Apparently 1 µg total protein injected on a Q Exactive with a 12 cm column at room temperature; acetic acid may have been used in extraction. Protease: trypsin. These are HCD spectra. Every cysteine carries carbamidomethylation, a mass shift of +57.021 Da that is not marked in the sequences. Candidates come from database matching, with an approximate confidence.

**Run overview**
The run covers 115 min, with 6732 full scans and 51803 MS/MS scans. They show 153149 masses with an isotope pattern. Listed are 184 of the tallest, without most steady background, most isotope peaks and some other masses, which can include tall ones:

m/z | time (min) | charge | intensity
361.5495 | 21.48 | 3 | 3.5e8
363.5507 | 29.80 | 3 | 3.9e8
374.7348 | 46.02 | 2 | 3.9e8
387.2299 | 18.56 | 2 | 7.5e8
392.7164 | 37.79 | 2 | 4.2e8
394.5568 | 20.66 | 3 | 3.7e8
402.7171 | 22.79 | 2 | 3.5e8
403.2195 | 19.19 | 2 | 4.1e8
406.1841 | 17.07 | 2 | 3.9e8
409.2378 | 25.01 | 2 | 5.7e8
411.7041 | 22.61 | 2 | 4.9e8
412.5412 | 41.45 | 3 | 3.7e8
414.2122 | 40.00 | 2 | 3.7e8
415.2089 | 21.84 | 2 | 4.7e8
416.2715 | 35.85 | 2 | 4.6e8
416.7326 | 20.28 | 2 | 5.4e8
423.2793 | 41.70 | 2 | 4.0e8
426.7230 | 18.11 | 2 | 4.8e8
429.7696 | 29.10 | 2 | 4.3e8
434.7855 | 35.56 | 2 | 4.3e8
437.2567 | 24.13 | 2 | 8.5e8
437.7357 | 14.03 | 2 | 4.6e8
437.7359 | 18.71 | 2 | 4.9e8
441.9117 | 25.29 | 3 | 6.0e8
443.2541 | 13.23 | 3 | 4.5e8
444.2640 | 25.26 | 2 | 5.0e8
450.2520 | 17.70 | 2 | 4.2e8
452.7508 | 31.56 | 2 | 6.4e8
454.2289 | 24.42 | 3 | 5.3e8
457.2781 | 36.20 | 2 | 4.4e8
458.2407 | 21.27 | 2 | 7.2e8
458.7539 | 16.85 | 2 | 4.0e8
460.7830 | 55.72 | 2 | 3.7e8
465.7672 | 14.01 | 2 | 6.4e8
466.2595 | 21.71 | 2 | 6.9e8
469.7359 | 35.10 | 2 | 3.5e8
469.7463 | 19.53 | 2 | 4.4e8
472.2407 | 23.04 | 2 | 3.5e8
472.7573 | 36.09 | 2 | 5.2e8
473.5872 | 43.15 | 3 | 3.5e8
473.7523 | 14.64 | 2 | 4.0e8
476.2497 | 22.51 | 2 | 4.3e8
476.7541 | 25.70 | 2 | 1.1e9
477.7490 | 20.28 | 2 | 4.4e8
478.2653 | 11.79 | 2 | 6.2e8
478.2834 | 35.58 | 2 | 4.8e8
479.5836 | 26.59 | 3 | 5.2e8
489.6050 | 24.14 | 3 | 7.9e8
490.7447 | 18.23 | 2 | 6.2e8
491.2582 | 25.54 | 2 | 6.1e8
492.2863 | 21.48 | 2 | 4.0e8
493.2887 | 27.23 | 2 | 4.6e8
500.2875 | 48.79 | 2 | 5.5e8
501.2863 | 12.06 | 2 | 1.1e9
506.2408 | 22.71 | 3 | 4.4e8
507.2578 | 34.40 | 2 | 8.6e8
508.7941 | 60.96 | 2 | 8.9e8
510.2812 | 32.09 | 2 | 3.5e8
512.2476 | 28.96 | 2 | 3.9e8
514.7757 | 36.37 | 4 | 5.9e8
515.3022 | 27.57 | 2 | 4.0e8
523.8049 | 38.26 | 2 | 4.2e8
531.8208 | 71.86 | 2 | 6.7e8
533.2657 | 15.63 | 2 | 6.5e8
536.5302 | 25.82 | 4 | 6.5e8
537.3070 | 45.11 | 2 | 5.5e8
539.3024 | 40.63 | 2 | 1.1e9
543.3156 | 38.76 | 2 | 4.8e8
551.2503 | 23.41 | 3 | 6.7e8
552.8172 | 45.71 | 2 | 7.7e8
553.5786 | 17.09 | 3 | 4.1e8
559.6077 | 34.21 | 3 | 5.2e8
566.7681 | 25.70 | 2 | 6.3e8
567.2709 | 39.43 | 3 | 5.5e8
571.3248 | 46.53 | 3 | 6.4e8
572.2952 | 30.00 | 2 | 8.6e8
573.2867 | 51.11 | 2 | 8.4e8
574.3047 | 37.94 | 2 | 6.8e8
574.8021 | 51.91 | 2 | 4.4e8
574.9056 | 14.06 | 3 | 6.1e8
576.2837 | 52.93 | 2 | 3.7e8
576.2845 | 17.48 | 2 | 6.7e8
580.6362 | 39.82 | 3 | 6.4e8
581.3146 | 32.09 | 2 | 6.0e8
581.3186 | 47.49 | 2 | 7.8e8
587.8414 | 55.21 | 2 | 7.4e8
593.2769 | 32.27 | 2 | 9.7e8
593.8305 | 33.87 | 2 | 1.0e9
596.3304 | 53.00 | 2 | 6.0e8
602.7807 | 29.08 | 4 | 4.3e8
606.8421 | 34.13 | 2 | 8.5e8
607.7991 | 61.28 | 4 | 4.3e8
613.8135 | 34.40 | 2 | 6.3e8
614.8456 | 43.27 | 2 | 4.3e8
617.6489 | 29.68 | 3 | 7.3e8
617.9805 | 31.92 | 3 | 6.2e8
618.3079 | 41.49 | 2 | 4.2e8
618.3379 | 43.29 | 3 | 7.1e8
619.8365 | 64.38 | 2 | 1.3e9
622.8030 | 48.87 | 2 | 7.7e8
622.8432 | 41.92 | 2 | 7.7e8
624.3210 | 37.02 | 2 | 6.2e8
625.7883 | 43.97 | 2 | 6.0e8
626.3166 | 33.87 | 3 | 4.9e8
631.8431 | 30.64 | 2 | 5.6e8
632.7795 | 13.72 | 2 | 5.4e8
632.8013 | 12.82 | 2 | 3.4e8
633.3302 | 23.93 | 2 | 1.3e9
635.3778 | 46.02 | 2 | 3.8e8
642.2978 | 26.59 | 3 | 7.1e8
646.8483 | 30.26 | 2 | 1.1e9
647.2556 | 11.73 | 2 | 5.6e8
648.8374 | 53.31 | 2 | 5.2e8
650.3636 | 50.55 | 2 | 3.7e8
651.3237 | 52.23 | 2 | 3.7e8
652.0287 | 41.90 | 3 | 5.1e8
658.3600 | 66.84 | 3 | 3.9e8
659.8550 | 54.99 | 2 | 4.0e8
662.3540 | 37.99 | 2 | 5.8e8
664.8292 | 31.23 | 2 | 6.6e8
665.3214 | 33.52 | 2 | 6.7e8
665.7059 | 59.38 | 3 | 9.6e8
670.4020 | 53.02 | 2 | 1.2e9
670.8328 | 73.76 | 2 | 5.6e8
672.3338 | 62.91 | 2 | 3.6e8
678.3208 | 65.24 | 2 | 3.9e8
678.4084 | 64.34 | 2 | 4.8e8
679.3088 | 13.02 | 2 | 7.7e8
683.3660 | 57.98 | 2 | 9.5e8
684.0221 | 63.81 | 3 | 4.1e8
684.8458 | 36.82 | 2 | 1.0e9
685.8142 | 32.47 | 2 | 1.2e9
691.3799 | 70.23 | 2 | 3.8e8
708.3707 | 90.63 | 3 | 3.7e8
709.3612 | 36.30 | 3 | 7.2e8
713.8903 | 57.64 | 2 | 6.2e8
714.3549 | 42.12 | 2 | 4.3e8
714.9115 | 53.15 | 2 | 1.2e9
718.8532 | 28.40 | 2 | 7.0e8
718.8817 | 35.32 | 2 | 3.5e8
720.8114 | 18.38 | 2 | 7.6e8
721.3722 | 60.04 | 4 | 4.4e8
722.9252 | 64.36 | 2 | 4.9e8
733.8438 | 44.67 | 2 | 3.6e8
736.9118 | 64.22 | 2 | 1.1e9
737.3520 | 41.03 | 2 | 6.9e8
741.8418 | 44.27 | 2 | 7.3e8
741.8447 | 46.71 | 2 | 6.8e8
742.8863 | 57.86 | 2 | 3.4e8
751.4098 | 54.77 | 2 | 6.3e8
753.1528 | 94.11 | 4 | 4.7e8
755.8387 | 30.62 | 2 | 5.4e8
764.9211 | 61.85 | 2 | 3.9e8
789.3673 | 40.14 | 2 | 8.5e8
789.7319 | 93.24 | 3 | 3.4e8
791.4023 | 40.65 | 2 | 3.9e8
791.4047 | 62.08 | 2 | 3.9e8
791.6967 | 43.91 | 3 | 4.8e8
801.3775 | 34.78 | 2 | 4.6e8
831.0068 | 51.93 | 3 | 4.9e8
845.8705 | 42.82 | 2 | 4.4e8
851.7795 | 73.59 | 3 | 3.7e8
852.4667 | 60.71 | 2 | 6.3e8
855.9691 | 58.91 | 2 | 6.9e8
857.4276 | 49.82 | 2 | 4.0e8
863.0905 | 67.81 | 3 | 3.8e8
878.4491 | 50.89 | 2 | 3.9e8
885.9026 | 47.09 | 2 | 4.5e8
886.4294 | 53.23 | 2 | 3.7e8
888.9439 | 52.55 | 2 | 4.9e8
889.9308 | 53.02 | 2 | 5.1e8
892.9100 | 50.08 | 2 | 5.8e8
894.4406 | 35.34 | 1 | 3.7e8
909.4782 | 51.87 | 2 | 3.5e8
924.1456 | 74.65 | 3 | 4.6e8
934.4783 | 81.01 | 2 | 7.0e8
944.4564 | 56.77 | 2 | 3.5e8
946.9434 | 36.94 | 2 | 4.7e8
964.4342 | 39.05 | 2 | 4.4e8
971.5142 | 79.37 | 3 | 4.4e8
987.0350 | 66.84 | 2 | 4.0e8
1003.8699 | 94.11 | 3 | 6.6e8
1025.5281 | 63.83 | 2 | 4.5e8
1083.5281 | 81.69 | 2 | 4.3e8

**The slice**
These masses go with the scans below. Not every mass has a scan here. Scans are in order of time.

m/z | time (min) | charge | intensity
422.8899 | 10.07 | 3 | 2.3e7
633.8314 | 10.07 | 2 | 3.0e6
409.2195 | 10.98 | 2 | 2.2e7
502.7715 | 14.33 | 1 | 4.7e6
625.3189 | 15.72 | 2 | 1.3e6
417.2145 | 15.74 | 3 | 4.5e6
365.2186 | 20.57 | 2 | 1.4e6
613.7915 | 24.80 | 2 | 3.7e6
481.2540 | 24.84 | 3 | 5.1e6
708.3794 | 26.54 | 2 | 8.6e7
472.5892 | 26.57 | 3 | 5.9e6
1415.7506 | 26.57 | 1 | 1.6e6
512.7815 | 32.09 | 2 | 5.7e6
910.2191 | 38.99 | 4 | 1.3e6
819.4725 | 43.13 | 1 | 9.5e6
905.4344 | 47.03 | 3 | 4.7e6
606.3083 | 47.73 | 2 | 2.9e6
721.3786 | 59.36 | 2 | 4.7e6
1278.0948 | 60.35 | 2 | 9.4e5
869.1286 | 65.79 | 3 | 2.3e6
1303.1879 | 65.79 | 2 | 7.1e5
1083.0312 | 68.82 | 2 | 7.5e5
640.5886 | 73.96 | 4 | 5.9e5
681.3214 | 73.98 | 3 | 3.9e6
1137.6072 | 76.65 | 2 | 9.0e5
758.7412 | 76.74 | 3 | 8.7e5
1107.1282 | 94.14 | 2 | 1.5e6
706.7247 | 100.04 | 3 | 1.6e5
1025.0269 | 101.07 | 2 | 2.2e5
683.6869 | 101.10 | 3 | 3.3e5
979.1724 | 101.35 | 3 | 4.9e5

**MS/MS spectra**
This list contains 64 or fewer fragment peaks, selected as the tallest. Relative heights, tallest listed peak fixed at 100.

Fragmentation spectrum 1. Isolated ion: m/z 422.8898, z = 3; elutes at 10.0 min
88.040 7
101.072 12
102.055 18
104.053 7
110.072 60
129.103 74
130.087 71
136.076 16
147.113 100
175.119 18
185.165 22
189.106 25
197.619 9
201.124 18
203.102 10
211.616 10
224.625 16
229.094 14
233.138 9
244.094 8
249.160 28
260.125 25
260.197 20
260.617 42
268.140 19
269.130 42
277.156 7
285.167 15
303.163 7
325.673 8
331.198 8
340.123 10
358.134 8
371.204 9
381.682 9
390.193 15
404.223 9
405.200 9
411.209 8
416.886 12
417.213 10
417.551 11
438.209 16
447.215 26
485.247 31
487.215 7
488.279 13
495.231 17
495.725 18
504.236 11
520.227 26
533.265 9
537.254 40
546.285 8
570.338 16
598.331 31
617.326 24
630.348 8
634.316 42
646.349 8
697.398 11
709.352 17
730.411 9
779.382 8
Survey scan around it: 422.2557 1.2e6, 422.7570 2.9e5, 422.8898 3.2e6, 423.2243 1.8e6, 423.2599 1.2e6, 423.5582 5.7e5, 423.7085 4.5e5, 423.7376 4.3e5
Top candidate: QRHDLENNLK
Probability correct: 99%
Peak assignments: 88.040: immonium D, 101.072: a1, 102.055: immonium E, 110.072: immonium H, 129.103: y1-H2O, 130.087: y1-NH3, 147.113: y1, 203.102: b3-NH3^2, 211.616: b3^2, 229.094: internal NN, 244.094: internal EN, 260.125: b4-H2O^2, 260.197: y2, 260.617: b4-NH3^2, 268.140: b2-NH3, 269.130: b4^2, 285.167: b2, 325.673: b5^2, 340.123: internal ENN-H2O, 358.134: internal ENN, 381.682: b6-NH3^2, 390.193: b6^2, 405.200: b3-NH3, 416.886: prec-H2O^3, 417.213: prec-NH3^3, 417.551: prec-NH3^3 isotope, 438.209: b7-H2O^2, 447.215: b7^2, 488.279: y4, 495.231: b8-H2O^2, 495.725: b8-NH3^2, 504.236: b8^2, 520.227: b4-NH3, 537.254: b4, 617.326: y5, 730.411: y6, 779.382: b6

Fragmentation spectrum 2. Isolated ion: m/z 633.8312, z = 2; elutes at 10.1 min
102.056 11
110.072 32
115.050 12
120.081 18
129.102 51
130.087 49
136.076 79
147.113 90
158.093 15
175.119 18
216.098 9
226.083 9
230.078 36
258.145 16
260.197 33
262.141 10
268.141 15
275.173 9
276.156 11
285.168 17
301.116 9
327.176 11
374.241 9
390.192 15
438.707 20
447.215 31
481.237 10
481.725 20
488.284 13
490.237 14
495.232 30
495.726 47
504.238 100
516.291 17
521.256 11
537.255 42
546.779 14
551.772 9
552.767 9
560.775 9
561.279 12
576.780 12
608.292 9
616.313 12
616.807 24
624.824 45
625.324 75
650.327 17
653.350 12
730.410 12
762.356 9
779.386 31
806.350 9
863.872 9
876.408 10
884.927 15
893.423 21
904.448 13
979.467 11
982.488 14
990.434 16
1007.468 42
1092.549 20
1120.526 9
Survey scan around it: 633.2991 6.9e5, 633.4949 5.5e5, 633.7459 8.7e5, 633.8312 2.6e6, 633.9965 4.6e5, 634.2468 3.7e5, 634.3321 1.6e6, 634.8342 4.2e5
The same neutral mass as scan 1, in a different charge state and at about the same time. Shared peaks include scan 1's b6, b6^2, b7^2, b8^2, y1, y2, y4 and y6.
Top candidate: QRHDLENNLK
Probability correct: 99%
Peak assignments: 102.056: immonium E, 110.072: immonium H, 129.102: y1-H2O, 130.087: y1-NH3, 147.113: y1, 260.197: y2, 268.141: b2-NH3, 285.168: b2, 374.241: y3, 390.192: b6^2, 438.707: b7-NH3^2, 447.215: b7^2, 488.284: y4, 495.232: b8-H2O^2, 495.726: b8-NH3^2, 504.238: b8^2, 537.255: b4, 551.772: b9-H2O^2, 560.775: b9^2, 561.279: b9^2 isotope, 624.824: prec-H2O^2, 625.324: prec-NH3^2, 730.410: y6, 762.356: b6-NH3, 779.386: b6, 876.408: b7-NH3, 893.423: b7, 979.467: a8, 982.488: y8, 990.434: b8-NH3, 1007.468: b8

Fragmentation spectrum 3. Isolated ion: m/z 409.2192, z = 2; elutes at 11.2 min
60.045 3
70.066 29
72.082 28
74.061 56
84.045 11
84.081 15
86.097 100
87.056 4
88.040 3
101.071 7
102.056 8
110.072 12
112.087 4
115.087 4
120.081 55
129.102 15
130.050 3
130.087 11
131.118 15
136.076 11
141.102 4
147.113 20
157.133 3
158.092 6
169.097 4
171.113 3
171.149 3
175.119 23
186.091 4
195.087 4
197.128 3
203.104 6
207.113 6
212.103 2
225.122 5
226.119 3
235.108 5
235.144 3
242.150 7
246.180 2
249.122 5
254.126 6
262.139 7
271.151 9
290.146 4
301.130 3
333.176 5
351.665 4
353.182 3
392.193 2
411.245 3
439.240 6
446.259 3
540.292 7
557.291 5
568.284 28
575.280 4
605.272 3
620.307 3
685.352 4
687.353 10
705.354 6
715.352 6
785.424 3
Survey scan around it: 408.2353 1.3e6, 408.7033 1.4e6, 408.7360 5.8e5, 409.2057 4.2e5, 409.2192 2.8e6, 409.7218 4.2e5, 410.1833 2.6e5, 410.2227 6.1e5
Top candidate: TETPLEK
Probability correct: 60%
Peak assignments: 70.066: immonium P, 74.061: a1, 84.045: immonium E-H2O, 84.081: immonium K-NH3, 86.097: immonium L/I, 102.056: immonium E, 129.102: y1-H2O, 130.087: y1-NH3, 147.113: y1, 203.104: a2

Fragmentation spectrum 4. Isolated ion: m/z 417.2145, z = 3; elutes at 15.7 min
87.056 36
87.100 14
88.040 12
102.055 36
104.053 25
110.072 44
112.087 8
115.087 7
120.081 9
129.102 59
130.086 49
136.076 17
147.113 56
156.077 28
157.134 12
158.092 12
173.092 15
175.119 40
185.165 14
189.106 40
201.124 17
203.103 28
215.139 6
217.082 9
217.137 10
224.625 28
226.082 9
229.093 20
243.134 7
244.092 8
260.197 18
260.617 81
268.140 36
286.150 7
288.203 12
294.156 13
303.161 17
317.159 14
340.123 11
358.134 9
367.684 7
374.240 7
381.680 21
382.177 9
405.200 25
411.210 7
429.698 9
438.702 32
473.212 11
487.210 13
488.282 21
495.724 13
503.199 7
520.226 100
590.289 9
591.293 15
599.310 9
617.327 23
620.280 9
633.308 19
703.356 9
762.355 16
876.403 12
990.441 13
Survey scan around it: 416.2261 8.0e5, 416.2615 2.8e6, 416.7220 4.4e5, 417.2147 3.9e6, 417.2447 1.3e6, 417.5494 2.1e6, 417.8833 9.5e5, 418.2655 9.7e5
Against scan 1, this peptide measures about 17.03 Da lighter. Recurring here: that scan's y1, y2, y4 and y5. Shifted by that mass, divided by the ion's charge: that scan's b2 to 268.140, b3^2 to 203.103, b4 to 520.226, b4^2 to 260.617, b5^2 to 317.159.
Top candidate: [Gln->pyro-Glu]-QRHDLENNLK
Probability correct: 99%
Peak assignments: 87.056: immonium N, 88.040: immonium D, 102.055: immonium E, 110.072: immonium H, 112.087: immonium R-NH3, 129.102: y1-H2O, 130.086: y1-NH3, 147.113: y1, 203.103: b3^2, 215.139: internal LE-CO, 226.082: internal EN-H2O, 229.093: internal NN, 243.134: internal LE, 244.092: internal EN, 260.197: y2, 260.617: b4^2, 268.140: b2, 317.159: b5^2, 340.123: internal ENN-H2O, 358.134: internal ENN, 374.240: y3, 381.680: b6^2, 405.200: b3, 411.210: prec-H2O^3, 429.698: b7-H2O^2, 438.702: b7^2, 487.210: b8-NH3^2, 488.282: y4, 495.724: b8^2, 503.199: b4-NH3, 520.226: b4, 599.310: y5-H2O, 617.327: y5, 633.308: b5, 762.355: b6, 876.403: b7, 990.441: b8

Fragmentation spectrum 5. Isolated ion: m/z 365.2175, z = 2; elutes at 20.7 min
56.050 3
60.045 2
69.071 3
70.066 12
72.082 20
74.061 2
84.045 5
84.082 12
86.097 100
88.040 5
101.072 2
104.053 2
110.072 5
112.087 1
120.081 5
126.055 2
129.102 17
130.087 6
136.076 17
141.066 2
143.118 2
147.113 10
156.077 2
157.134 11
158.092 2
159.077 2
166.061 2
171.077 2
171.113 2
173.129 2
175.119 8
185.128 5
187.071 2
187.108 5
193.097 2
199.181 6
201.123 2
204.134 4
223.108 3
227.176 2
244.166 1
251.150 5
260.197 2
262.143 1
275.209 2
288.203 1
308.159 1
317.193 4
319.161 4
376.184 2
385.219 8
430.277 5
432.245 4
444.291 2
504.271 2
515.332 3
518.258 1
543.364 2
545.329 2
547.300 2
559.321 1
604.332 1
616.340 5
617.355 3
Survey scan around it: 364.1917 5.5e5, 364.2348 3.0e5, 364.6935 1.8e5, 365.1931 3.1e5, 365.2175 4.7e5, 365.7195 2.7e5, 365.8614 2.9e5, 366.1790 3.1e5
Top candidate: ADLLAAR
Probability correct: 55%
Alternatives: AVEAAIR (prob. 10%)
More than one sequence is compatible with the scan.
Peak assignments, taking the likeliest candidate: 86.097: immonium L/I, 88.040: immonium D, 112.087: immonium R-NH3, 158.092: y1-NH3, 159.077: a2, 175.119: y1, 187.071: b2, 317.193: y3, 430.277: y4, 543.364: y5

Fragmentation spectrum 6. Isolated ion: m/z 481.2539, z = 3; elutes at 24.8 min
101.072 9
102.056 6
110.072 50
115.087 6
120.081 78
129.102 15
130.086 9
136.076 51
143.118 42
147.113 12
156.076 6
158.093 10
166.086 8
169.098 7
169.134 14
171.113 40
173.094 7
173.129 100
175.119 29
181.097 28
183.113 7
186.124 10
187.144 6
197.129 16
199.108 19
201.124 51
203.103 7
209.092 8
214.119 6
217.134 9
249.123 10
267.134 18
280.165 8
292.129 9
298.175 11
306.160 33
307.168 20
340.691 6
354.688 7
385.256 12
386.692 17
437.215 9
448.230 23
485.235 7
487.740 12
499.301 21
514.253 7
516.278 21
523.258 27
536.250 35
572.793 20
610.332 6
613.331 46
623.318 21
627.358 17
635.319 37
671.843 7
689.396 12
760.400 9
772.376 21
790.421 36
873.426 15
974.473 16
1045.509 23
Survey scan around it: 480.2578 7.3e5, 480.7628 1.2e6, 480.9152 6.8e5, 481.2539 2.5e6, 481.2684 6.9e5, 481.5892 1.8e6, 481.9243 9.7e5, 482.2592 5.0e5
Top candidate: VPTVATTHVTEMR
Probability correct: 99%
Peak assignments: 102.056: immonium E, 110.072: immonium H, 158.093: y1-NH3, 169.134: a2, 175.119: y1, 197.129: b2, 280.165: b3-H2O, 298.175: b3, 306.160: y2, 386.692: y6^2, 437.215: y7^2, 448.230: y12^3, 487.740: y8^2, 514.253: y9-H2O^2, 523.258: y9^2, 536.250: y4, 572.793: y10^2, 623.318: y11^2, 635.319: y5, 671.843: y12^2, 772.376: y6, 873.426: y7, 974.473: y8, 1045.509: y9

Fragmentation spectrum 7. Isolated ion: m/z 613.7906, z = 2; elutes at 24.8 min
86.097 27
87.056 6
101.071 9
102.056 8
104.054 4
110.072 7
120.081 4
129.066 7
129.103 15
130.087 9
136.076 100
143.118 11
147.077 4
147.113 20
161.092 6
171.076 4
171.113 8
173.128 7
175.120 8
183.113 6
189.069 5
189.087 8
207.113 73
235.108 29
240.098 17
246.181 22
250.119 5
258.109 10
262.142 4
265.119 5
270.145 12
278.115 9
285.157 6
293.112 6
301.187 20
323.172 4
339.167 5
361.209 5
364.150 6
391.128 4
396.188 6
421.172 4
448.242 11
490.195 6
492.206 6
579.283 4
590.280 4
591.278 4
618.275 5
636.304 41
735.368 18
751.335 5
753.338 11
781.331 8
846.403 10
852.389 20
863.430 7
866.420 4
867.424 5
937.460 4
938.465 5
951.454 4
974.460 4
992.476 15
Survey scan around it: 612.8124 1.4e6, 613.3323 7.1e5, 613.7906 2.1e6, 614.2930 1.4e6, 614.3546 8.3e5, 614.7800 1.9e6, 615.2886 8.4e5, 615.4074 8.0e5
Top candidate: AYEQVGMSDVK
Probability correct: 99%
Peak assignments: 101.071: immonium Q, 102.056: immonium E, 104.054: immonium M, 129.103: y1-H2O, 130.087: y1-NH3, 136.076: immonium Y, 147.113: y1, 189.069: internal GM, 207.113: a2, 235.108: b2, 240.098: internal EQ-H2O, 246.181: y2, 258.109: internal EQ, 265.119: internal YE-CO, 285.157: internal QVG, 293.112: internal YE, 361.209: y3, 364.150: b3, 391.128: internal GMSD, 421.172: internal YEQ, 448.242: y4, 492.206: b4, 579.283: y5, 591.278: b5, 636.304: y6, 735.368: y7, 846.403: y8-NH3, 863.430: y8, 974.460: y9-H2O, 992.476: y9
Apparently also in the isolation window: TSVAIYAEQDK [z=2] - 189.087: b2, 262.142: y2, 590.280: y5, 753.338: y6, 866.420: y7, 937.460: y8

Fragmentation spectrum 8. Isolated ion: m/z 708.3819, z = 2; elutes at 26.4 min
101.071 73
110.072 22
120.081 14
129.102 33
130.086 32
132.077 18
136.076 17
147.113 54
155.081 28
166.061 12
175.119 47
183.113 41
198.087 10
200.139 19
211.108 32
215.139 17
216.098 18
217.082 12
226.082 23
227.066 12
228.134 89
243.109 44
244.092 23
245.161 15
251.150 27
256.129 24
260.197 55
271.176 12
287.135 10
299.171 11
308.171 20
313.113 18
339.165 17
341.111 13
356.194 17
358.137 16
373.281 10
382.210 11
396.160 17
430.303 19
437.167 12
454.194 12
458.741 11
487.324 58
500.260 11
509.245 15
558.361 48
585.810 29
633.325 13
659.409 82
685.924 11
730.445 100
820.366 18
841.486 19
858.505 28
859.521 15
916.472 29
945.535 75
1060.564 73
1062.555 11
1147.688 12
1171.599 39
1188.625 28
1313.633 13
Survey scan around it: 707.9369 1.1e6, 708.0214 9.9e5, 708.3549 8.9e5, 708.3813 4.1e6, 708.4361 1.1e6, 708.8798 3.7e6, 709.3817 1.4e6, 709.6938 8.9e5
Top candidate: LNQDSQATAGGILK
Probability correct: 99%
Peak assignments: 101.071: immonium Q, 129.102: y1-H2O, 130.086: y1-NH3, 147.113: y1, 198.087: internal SQ-H2O, 200.139: a2, 211.108: b2-NH3, 216.098: internal SQ, 228.134: b2, 243.109: internal NQ, 244.092: internal QD, 260.197: y2, 287.135: internal SQA, 299.171: internal AGGI, 339.165: b3-NH3, 356.194: b3, 358.137: internal NQD, 373.281: y3, 430.303: y4, 454.194: b4-NH3, 487.324: y5, 558.361: y6, 585.810: y12-H2O^2, 659.409: y7, 730.445: y8, 841.486: y9-NH3, 858.505: y9, 945.535: y10, 1060.564: y11, 1171.599: y12-NH3, 1188.625: y12

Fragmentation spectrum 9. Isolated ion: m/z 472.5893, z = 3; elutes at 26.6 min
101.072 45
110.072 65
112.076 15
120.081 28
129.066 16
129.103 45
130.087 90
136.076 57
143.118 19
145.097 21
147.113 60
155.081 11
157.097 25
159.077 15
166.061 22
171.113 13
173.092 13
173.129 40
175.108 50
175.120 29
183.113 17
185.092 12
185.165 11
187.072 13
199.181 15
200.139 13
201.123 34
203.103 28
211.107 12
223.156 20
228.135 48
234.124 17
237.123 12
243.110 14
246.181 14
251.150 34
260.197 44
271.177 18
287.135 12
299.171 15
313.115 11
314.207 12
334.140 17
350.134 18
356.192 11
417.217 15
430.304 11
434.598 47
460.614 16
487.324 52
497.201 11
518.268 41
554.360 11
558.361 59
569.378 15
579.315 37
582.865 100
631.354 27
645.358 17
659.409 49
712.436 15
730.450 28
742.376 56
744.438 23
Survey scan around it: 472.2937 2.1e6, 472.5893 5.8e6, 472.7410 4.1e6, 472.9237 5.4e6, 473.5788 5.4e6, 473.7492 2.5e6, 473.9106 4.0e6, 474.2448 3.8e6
Same neutral mass as scan 8, in a different charge state and at about the same time. Recurring here: that scan's b3, y1, y2, y4, y5, y6, y7 and y8.
Top candidate: LNQDSQATAGGILK
Probability correct: 99%
Peak assignments: 101.072: immonium Q, 129.103: y1-H2O, 130.087: y1-NH3, 147.113: y1, 200.139: a2, 211.107: b2-NH3, 228.135: b2, 260.197: y2, 287.135: internal SQA, 299.171: internal AGGI, 356.192: b3, 430.304: y4, 487.324: y5, 558.361: y6, 659.409: y7, 712.436: y8-H2O, 730.450: y8

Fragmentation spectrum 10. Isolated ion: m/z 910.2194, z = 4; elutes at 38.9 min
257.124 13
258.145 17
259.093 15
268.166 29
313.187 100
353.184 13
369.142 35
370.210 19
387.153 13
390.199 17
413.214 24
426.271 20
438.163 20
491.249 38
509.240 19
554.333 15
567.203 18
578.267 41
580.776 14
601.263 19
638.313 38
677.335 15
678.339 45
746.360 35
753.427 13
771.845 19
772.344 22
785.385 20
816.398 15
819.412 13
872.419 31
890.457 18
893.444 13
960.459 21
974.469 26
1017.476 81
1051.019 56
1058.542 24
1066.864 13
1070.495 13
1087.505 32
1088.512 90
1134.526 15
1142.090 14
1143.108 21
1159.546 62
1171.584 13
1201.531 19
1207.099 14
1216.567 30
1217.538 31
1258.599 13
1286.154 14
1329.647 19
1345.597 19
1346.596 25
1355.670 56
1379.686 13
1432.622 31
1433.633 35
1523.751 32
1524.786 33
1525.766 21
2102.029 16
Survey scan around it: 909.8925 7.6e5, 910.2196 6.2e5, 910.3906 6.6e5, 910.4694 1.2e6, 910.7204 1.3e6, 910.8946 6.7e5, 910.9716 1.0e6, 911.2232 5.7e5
Top candidate: LAQIQQAQTSGVAAAVPHSGGAAPAPVAAGGSFQQHEK
Probability correct: 90%
Peak assignments: 257.124: internal QQ, 258.145: y2-H2O, 268.166: internal AVP, 313.187: b3, 370.210: internal QIQ, 413.214: y3, 426.271: b4, 509.240: y9^2, 554.333: b5, 678.339: y13^2, 753.427: b7, 816.398: y6, 960.459: y8, 1017.476: y9, 1051.019: y22^2, 1070.495: y10-H2O, 1088.512: y10, 1142.090: b25^2, 1159.546: y11, 1171.584: y25^2, 1207.099: y26^2, 1258.599: y12, 1355.670: y13, 1523.751: y15
Apparently also in the isolation window: EEQSEENTSFFTNEK [z=2] - 259.093: b2, 387.153: b3, 390.199: y3, 491.249: y4, 638.313: y5, 785.385: y6, 872.419: y7, 1087.505: y9, 1345.597: y11, 1432.622: y12

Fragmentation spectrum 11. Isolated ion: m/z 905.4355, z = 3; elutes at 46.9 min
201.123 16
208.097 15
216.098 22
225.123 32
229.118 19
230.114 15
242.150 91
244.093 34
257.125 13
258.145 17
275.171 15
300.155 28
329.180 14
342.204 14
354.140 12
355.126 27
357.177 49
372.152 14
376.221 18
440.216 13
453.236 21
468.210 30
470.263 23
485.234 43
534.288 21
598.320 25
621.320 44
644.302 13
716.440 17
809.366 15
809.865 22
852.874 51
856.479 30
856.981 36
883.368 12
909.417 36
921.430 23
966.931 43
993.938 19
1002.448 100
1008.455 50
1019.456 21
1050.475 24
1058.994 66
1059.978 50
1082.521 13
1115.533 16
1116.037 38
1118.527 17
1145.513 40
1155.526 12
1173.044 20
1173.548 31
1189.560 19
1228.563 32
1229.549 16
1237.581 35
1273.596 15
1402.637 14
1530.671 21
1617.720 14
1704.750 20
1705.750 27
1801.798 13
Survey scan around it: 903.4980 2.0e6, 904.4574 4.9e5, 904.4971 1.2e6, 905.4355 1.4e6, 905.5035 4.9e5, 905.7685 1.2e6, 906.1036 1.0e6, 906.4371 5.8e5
Top candidate: LQQDIIADISSGAEQHSGQDSGTTQK
Probability correct: 99%
Peak assignments: 201.123: internal IS, 216.098: internal SGA, 225.123: b2-NH3, 229.118: internal DI, 230.114: internal TQ, 242.150: b2, 244.093: internal QD, 257.125: internal QQ, 258.145: y2-NH3, 275.171: y2, 300.155: internal IAD, 342.204: internal DII, 357.177: internal QDI, 372.152: internal QQD, 376.221: y3, 468.210: b4-NH3, 470.263: internal QDII, 485.234: b4, 534.288: y5, 598.320: b5, 621.320: y6, 809.366: y16^2, 809.865: y16^2 isotope, 852.874: y17^2, 909.417: y18^2, 921.430: y9, 966.931: y19^2, 993.938: y20-NH3^2, 1002.448: y20^2, 1008.455: y10, 1050.475: y21-NH3^2, 1058.994: y21^2, 1115.533: y22^2, 1116.037: y22^2 isotope, 1145.513: y11, 1173.044: y23^2, 1173.548: y23^2 isotope, 1228.563: y24-NH3^2, 1273.596: y12, 1402.637: y13, 1530.671: y15, 1617.720: y16, 1704.750: y17, 1705.750: y17 isotope

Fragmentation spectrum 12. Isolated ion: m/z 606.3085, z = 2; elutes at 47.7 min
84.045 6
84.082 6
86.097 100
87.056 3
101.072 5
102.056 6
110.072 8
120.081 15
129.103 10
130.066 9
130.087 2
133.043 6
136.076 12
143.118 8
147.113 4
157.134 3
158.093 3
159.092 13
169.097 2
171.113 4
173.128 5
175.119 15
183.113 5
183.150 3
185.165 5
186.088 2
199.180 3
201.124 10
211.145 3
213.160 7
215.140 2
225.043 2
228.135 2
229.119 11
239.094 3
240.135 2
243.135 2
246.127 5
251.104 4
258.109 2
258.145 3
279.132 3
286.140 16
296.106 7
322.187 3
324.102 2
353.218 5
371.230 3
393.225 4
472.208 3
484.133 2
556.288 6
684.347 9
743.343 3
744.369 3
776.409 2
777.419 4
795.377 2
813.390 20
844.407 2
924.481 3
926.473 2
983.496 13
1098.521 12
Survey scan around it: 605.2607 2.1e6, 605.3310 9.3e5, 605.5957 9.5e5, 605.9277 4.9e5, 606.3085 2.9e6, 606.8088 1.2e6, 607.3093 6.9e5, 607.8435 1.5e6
Top candidate: IDGIEQYAFR
Probability correct: 99%
Peak assignments: 84.045: immonium E-H2O, 86.097: immonium L/I, 101.072: immonium Q, 102.056: immonium E, 120.081: immonium F, 136.076: immonium Y, 143.118: internal GI-CO, 158.093: y1-NH3, 171.113: internal GI, 175.119: y1, 201.124: a2, 215.140: internal IE-CO, 229.119: b2, 243.135: internal IE, 258.109: internal EQ, 258.145: a3, 286.140: b3, 322.187: y2, 393.225: y3, 556.288: y4, 684.347: y5, 795.377: y6-H2O, 813.390: y6, 926.473: y7, 983.496: y8, 1098.521: y9

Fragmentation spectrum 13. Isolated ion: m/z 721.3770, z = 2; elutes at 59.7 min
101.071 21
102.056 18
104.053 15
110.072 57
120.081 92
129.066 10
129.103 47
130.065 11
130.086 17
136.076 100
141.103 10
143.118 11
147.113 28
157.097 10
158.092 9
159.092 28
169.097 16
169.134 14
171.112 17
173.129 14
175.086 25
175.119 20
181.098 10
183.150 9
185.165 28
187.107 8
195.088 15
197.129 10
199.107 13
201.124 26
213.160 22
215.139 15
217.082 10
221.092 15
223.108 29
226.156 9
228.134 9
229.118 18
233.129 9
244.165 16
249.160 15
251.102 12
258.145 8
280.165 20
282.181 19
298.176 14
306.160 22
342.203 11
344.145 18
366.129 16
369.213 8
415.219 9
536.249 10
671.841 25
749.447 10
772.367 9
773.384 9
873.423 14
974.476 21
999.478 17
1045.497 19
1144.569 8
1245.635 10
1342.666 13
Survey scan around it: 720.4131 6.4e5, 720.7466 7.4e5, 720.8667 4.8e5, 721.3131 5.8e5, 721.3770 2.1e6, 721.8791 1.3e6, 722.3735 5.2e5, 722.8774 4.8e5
Same neutral mass as scan 6, at another charge, but 35 min later. Shared peaks include that scan's y1, y2, y4, y6, y7, y8, y9 and y12^2.
Top candidate: VPTVATTHVTEMR
Probability correct: 99%
Peak assignments: 102.056: immonium E, 104.053: immonium M, 110.072: immonium H, 158.092: y1-NH3, 169.134: a2, 175.119: y1, 197.129: b2, 280.165: b3-H2O, 298.176: b3, 306.160: y2, 369.213: internal PTVA, 536.249: y4, 671.841: y12^2, 772.367: y6, 873.423: y7, 974.476: y8, 1045.497: y9, 1144.569: y10, 1245.635: y11, 1342.666: y12

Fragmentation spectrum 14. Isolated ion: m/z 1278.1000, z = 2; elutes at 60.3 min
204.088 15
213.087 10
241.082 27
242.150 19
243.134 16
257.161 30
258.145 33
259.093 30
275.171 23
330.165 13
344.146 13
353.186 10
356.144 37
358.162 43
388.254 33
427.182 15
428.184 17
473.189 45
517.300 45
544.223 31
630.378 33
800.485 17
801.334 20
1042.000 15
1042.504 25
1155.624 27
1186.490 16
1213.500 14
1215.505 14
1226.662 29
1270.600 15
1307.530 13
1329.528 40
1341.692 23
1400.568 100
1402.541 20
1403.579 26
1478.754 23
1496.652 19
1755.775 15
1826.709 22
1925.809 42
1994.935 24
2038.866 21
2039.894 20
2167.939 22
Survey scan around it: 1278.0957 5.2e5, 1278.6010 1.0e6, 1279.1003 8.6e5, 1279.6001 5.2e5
Top candidate: [Acetyl]-SEVDAQEEFHDAPEEAVIEIQK
Probability correct: 99%
Peak assignments: 241.082: b2-H2O, 242.150: internal IQ, 243.134: internal IE, 257.161: y2-H2O, 258.145: y2-NH3, 259.093: b2, 275.171: y2, 330.165: a3, 344.146: internal EVD, 356.144: internal PEE, 358.162: b3, 388.254: y3, 427.182: internal APEE, 473.189: b4, 517.300: y4, 544.223: b5, 630.378: y5, 800.485: y7, 801.334: b7, 1042.000: y18^2, 1042.504: y18^2 isotope, 1155.624: y10, 1226.662: y11, 1329.528: b11, 1341.692: y12, 1400.568: b12, 1478.754: y13, 1826.709: b16, 1925.809: b17, 1994.935: y17-NH3, 2038.866: b18, 2167.939: b19

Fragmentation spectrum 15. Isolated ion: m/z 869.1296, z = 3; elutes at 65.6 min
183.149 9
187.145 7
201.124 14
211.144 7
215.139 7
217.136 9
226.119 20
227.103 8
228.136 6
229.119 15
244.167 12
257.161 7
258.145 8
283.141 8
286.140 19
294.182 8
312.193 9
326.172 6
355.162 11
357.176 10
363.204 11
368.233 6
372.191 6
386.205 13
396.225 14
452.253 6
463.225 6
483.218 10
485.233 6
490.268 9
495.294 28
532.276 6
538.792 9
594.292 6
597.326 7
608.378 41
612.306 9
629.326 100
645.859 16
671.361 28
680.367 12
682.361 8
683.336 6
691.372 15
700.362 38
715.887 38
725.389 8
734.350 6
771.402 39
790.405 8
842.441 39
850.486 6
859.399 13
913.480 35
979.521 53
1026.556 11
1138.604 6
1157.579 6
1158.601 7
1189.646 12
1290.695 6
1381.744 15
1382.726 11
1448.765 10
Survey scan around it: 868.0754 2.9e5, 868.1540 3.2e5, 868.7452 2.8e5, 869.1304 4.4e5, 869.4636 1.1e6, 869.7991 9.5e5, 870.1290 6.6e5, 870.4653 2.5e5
Top candidate: PQGIVIGGQEPLTSAMLAAAAPQEQK
Probability correct: 99%
Peak assignments: 183.149: internal PL-CO, 187.145: internal LT-CO, 211.144: internal PL, 215.139: internal LT, 226.119: b2, 227.103: internal EP, 228.136: internal IGG, 257.161: y2-H2O, 258.145: y2-NH3, 283.141: b3, 294.182: internal PLT-H2O, 312.193: internal PLT, 355.162: internal QEP, 368.233: a4, 386.205: y7^2, 396.225: b4, 483.218: internal PQEQ, 495.294: b5, 532.276: y4, 608.378: b6, 612.306: y5-NH3, 629.326: y5, 682.361: y6-H2O, 683.336: y6-NH3, 700.362: y6, 771.402: y7, 842.441: y8, 850.486: b9, 913.480: y9, 979.521: b10, 1026.556: y10, 1189.646: b12, 1290.695: b13, 1448.765: b15

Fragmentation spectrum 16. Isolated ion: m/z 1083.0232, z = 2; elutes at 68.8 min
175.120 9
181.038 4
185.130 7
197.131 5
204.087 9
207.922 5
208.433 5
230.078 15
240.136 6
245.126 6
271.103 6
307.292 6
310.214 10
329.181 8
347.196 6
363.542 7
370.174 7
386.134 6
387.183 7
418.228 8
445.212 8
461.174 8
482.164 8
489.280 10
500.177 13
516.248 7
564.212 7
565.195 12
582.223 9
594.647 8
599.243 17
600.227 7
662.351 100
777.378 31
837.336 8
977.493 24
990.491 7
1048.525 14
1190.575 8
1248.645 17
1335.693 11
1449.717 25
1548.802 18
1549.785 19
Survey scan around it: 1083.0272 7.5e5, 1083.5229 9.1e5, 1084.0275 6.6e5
Top candidate: DNNSSVVNSSLASIDPFAEAK
Probability correct: 99%
Peak assignments: 185.130: internal LA, 230.078: b2, 245.126: internal PF, 329.181: y3-H2O, 347.196: y3, 418.228: y4, 500.177: b5-H2O, 516.248: y10-NH3^2, 599.243: b6-H2O, 600.227: b6-NH3, 662.351: y6, 777.378: y7, 977.493: y9, 1048.525: y10, 1248.645: y12, 1335.693: y13, 1449.717: y14, 1548.802: y15

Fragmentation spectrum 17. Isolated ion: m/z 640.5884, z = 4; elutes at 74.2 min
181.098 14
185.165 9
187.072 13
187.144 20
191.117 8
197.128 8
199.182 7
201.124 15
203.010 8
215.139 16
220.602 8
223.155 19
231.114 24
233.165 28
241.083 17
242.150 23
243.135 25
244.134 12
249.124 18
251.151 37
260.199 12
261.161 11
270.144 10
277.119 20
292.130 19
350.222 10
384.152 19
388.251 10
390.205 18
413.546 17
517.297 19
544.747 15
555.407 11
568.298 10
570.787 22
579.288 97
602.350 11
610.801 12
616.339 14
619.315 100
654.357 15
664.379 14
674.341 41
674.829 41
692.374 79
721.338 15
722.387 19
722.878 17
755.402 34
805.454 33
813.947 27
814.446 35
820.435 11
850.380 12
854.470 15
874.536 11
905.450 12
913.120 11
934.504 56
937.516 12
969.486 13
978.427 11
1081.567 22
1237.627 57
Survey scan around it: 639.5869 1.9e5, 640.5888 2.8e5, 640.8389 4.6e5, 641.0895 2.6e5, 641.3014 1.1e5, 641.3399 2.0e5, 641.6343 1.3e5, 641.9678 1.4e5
Top candidate: HIVNDILEFLQPGNDVTHEQLK
Probability correct: 99%
Peak assignments: 201.124: internal VT, 215.139: internal LE-CO, 223.155: a2, 233.165: internal FL-CO, 242.150: internal LQ, 243.135: internal LE, 249.124: internal EF-CO, 251.151: b2, 260.199: y2, 261.161: internal FL, 277.119: internal EF, 350.222: b3, 384.152: internal PGND, 388.251: y3, 390.205: internal LEF, 517.297: y4, 570.787: y10^2, 579.288: b5, 610.801: y11-NH3^2, 619.315: y11^2, 654.357: y5, 664.379: a6, 674.341: y12-H2O^2, 674.829: y12-NH3^2, 692.374: b6, 755.402: y6, 805.454: b7, 854.470: y7, 934.504: b8, 969.486: y8, 1081.567: b9, 1237.627: y11

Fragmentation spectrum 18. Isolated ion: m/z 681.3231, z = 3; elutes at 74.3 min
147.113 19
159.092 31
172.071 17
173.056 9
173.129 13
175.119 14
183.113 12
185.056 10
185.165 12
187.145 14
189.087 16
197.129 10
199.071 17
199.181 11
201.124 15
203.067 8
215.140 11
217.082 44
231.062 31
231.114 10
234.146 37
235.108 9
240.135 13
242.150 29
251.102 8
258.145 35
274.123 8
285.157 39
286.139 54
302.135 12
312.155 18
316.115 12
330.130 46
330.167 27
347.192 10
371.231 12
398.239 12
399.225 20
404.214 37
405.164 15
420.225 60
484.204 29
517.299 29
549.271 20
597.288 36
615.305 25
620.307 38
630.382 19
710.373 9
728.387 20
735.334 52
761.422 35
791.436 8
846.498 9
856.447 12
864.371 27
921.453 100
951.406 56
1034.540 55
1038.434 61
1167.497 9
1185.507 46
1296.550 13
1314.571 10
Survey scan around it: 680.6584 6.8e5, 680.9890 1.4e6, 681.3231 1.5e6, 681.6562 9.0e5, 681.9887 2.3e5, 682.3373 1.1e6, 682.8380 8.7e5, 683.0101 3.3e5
Top candidate: none found

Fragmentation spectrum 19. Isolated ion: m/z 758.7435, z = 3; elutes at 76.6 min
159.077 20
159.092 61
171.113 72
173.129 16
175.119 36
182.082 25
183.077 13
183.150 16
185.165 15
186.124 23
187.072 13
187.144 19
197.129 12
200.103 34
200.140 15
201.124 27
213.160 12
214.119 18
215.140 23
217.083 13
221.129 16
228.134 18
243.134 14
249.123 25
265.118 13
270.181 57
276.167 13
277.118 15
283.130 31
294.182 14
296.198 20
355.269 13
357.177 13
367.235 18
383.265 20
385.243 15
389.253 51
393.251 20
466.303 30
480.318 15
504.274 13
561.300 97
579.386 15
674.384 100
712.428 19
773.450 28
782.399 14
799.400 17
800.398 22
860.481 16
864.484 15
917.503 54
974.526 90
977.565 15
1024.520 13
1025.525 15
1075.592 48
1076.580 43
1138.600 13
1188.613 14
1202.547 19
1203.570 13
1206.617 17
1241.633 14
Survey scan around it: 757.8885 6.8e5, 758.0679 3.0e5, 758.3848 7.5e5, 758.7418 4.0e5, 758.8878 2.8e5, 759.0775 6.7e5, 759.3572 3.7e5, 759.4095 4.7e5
Top candidate: VAVLTIDPTSAMTGGSVLGDLTR
Probability correct: 99%
Peak assignments: 159.077: internal SA, 171.113: b2, 175.119: y1, 185.165: internal VL-CO, 186.124: y3-H2O^2, 187.144: internal LT-CO, 197.129: internal LT-H2O, 213.160: internal VL, 215.140: internal LT, 270.181: b3, 276.167: y2, 355.269: a4, 357.177: internal PTSA, 383.265: b4, 385.243: internal AVLT, 389.253: y3, 466.303: b5-H2O, 504.274: y4, 561.300: y5, 579.386: b6-H2O, 674.384: y6, 712.428: b7, 773.450: y7, 860.481: y8, 917.503: y9, 974.526: y10, 1188.613: y12-H2O, 1206.617: y12

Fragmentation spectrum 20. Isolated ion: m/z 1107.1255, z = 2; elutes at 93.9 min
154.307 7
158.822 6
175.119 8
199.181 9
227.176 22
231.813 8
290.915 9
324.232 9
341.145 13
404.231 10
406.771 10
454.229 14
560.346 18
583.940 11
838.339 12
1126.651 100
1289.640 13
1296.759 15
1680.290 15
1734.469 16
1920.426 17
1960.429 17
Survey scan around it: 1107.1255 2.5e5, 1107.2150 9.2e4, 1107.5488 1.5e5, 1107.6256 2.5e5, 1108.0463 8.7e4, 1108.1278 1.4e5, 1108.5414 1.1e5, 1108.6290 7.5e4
Top candidate: LLVGGFGLCGIPENLIQAITK
Probability correct: 60%
Peak assignments: 199.181: a2, 227.176: b2, 341.145: internal PEN, 454.229: internal IPEN, 560.346: y5, 1126.651: y10, 1296.759: y12

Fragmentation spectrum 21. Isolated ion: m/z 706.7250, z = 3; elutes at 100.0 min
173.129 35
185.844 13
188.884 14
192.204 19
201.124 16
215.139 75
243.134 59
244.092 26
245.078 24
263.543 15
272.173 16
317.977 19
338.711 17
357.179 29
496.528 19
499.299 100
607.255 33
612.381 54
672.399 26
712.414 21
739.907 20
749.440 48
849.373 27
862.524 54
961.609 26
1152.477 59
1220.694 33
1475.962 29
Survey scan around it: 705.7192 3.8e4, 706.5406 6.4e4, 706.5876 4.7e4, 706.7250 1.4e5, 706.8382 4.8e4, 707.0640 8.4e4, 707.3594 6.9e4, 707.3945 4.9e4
Top candidate: ELLENWLQMVLHIPINR
Probability correct: 90%
Peak assignments: 215.139: a2, 243.134: b2, 244.092: internal EN, 357.179: internal LEN, 499.299: y4, 612.381: y5, 749.440: y6, 862.524: y7, 1220.694: y10

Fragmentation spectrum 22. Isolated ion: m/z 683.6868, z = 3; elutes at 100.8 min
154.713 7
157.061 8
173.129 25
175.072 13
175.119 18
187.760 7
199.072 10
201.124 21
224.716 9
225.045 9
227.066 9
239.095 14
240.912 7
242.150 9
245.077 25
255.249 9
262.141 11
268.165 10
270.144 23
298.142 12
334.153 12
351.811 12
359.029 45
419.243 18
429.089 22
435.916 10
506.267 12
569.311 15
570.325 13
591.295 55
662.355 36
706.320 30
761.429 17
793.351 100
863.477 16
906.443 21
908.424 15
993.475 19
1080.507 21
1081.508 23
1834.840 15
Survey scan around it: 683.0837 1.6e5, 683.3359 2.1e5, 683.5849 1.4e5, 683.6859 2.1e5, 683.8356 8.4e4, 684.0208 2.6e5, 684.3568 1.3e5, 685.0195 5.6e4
Top candidate: SSLGPLGMLLSSLSDGDMIR
Probability correct: 90%
Peak assignments: 157.061: b2-H2O, 173.129: internal SL-CO, 175.072: b2, 175.119: y1, 201.124: internal SL, 268.165: internal LGP, 270.144: b3-H2O, 419.243: y3, 591.295: y5, 706.320: y6, 793.351: y7, 906.443: y8, 993.475: y9, 1080.507: y10, 1081.508: y10 isotope

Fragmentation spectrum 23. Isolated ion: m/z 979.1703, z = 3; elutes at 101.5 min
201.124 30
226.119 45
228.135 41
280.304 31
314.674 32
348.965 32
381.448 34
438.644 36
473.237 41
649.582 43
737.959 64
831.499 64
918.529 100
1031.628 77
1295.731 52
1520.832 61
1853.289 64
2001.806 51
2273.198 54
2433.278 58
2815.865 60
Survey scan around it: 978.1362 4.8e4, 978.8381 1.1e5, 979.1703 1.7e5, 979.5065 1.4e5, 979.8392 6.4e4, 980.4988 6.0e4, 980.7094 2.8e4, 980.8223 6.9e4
Top candidate: EVLNEVADLADMNPQTYLSPFLDVIK via the M+1 peak
Probability correct: 60%
Peak assignments: 201.124: a2, 473.237: internal PFLD, 831.499: y7, 918.529: y8, 1031.628: y9, 1295.731: y11, 1520.832: y13

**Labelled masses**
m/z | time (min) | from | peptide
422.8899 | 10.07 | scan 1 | QRHDLENNLK
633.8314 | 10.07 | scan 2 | QRHDLENNLK
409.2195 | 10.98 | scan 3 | TETPLEK (uncertain)
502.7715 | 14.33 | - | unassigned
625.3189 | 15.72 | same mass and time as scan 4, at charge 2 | [Gln->pyro-Glu]-QRHDLENNLK
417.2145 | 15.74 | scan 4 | [Gln->pyro-Glu]-QRHDLENNLK
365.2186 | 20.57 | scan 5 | ADLLAAR (uncertain)
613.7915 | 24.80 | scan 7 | AYEQVGMSDVK
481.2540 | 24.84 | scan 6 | VPTVATTHVTEMR
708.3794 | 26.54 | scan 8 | LNQDSQATAGGILK
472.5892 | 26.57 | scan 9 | LNQDSQATAGGILK
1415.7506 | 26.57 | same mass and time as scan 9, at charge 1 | LNQDSQATAGGILK
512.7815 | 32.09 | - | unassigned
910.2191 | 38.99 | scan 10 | LAQIQQAQTSGVAAAVPHSGGAAPAPVAAGGSFQQHEK
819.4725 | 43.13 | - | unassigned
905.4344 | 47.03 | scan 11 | LQQDIIADISSGAEQHSGQDSGTTQK
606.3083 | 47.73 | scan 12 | IDGIEQYAFR
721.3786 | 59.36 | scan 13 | VPTVATTHVTEMR
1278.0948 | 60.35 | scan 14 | [Acetyl]-SEVDAQEEFHDAPEEAVIEIQK
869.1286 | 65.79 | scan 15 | PQGIVIGGQEPLTSAMLAAAAPQEQK
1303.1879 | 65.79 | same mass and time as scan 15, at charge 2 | PQGIVIGGQEPLTSAMLAAAAPQEQK
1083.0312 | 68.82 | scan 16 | DNNSSVVNSSLASIDPFAEAK
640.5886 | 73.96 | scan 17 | HIVNDILEFLQPGNDVTHEQLK
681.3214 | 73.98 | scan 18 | unassigned
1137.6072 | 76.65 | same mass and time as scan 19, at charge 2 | VAVLTIDPTSAMTGGSVLGDLTR
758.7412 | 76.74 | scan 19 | VAVLTIDPTSAMTGGSVLGDLTR
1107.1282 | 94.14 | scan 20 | LLVGGFGLCGIPENLIQAITK (uncertain)
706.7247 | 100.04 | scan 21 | ELLENWLQMVLHIPINR
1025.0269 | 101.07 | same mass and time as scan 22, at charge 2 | SSLGPLGMLLSSLSDGDMIR
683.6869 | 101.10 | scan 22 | SSLGPLGMLLSSLSDGDMIR
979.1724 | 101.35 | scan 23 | EVLNEVADLADMNPQTYLSPFLDVIK via the M+1 peak (uncertain)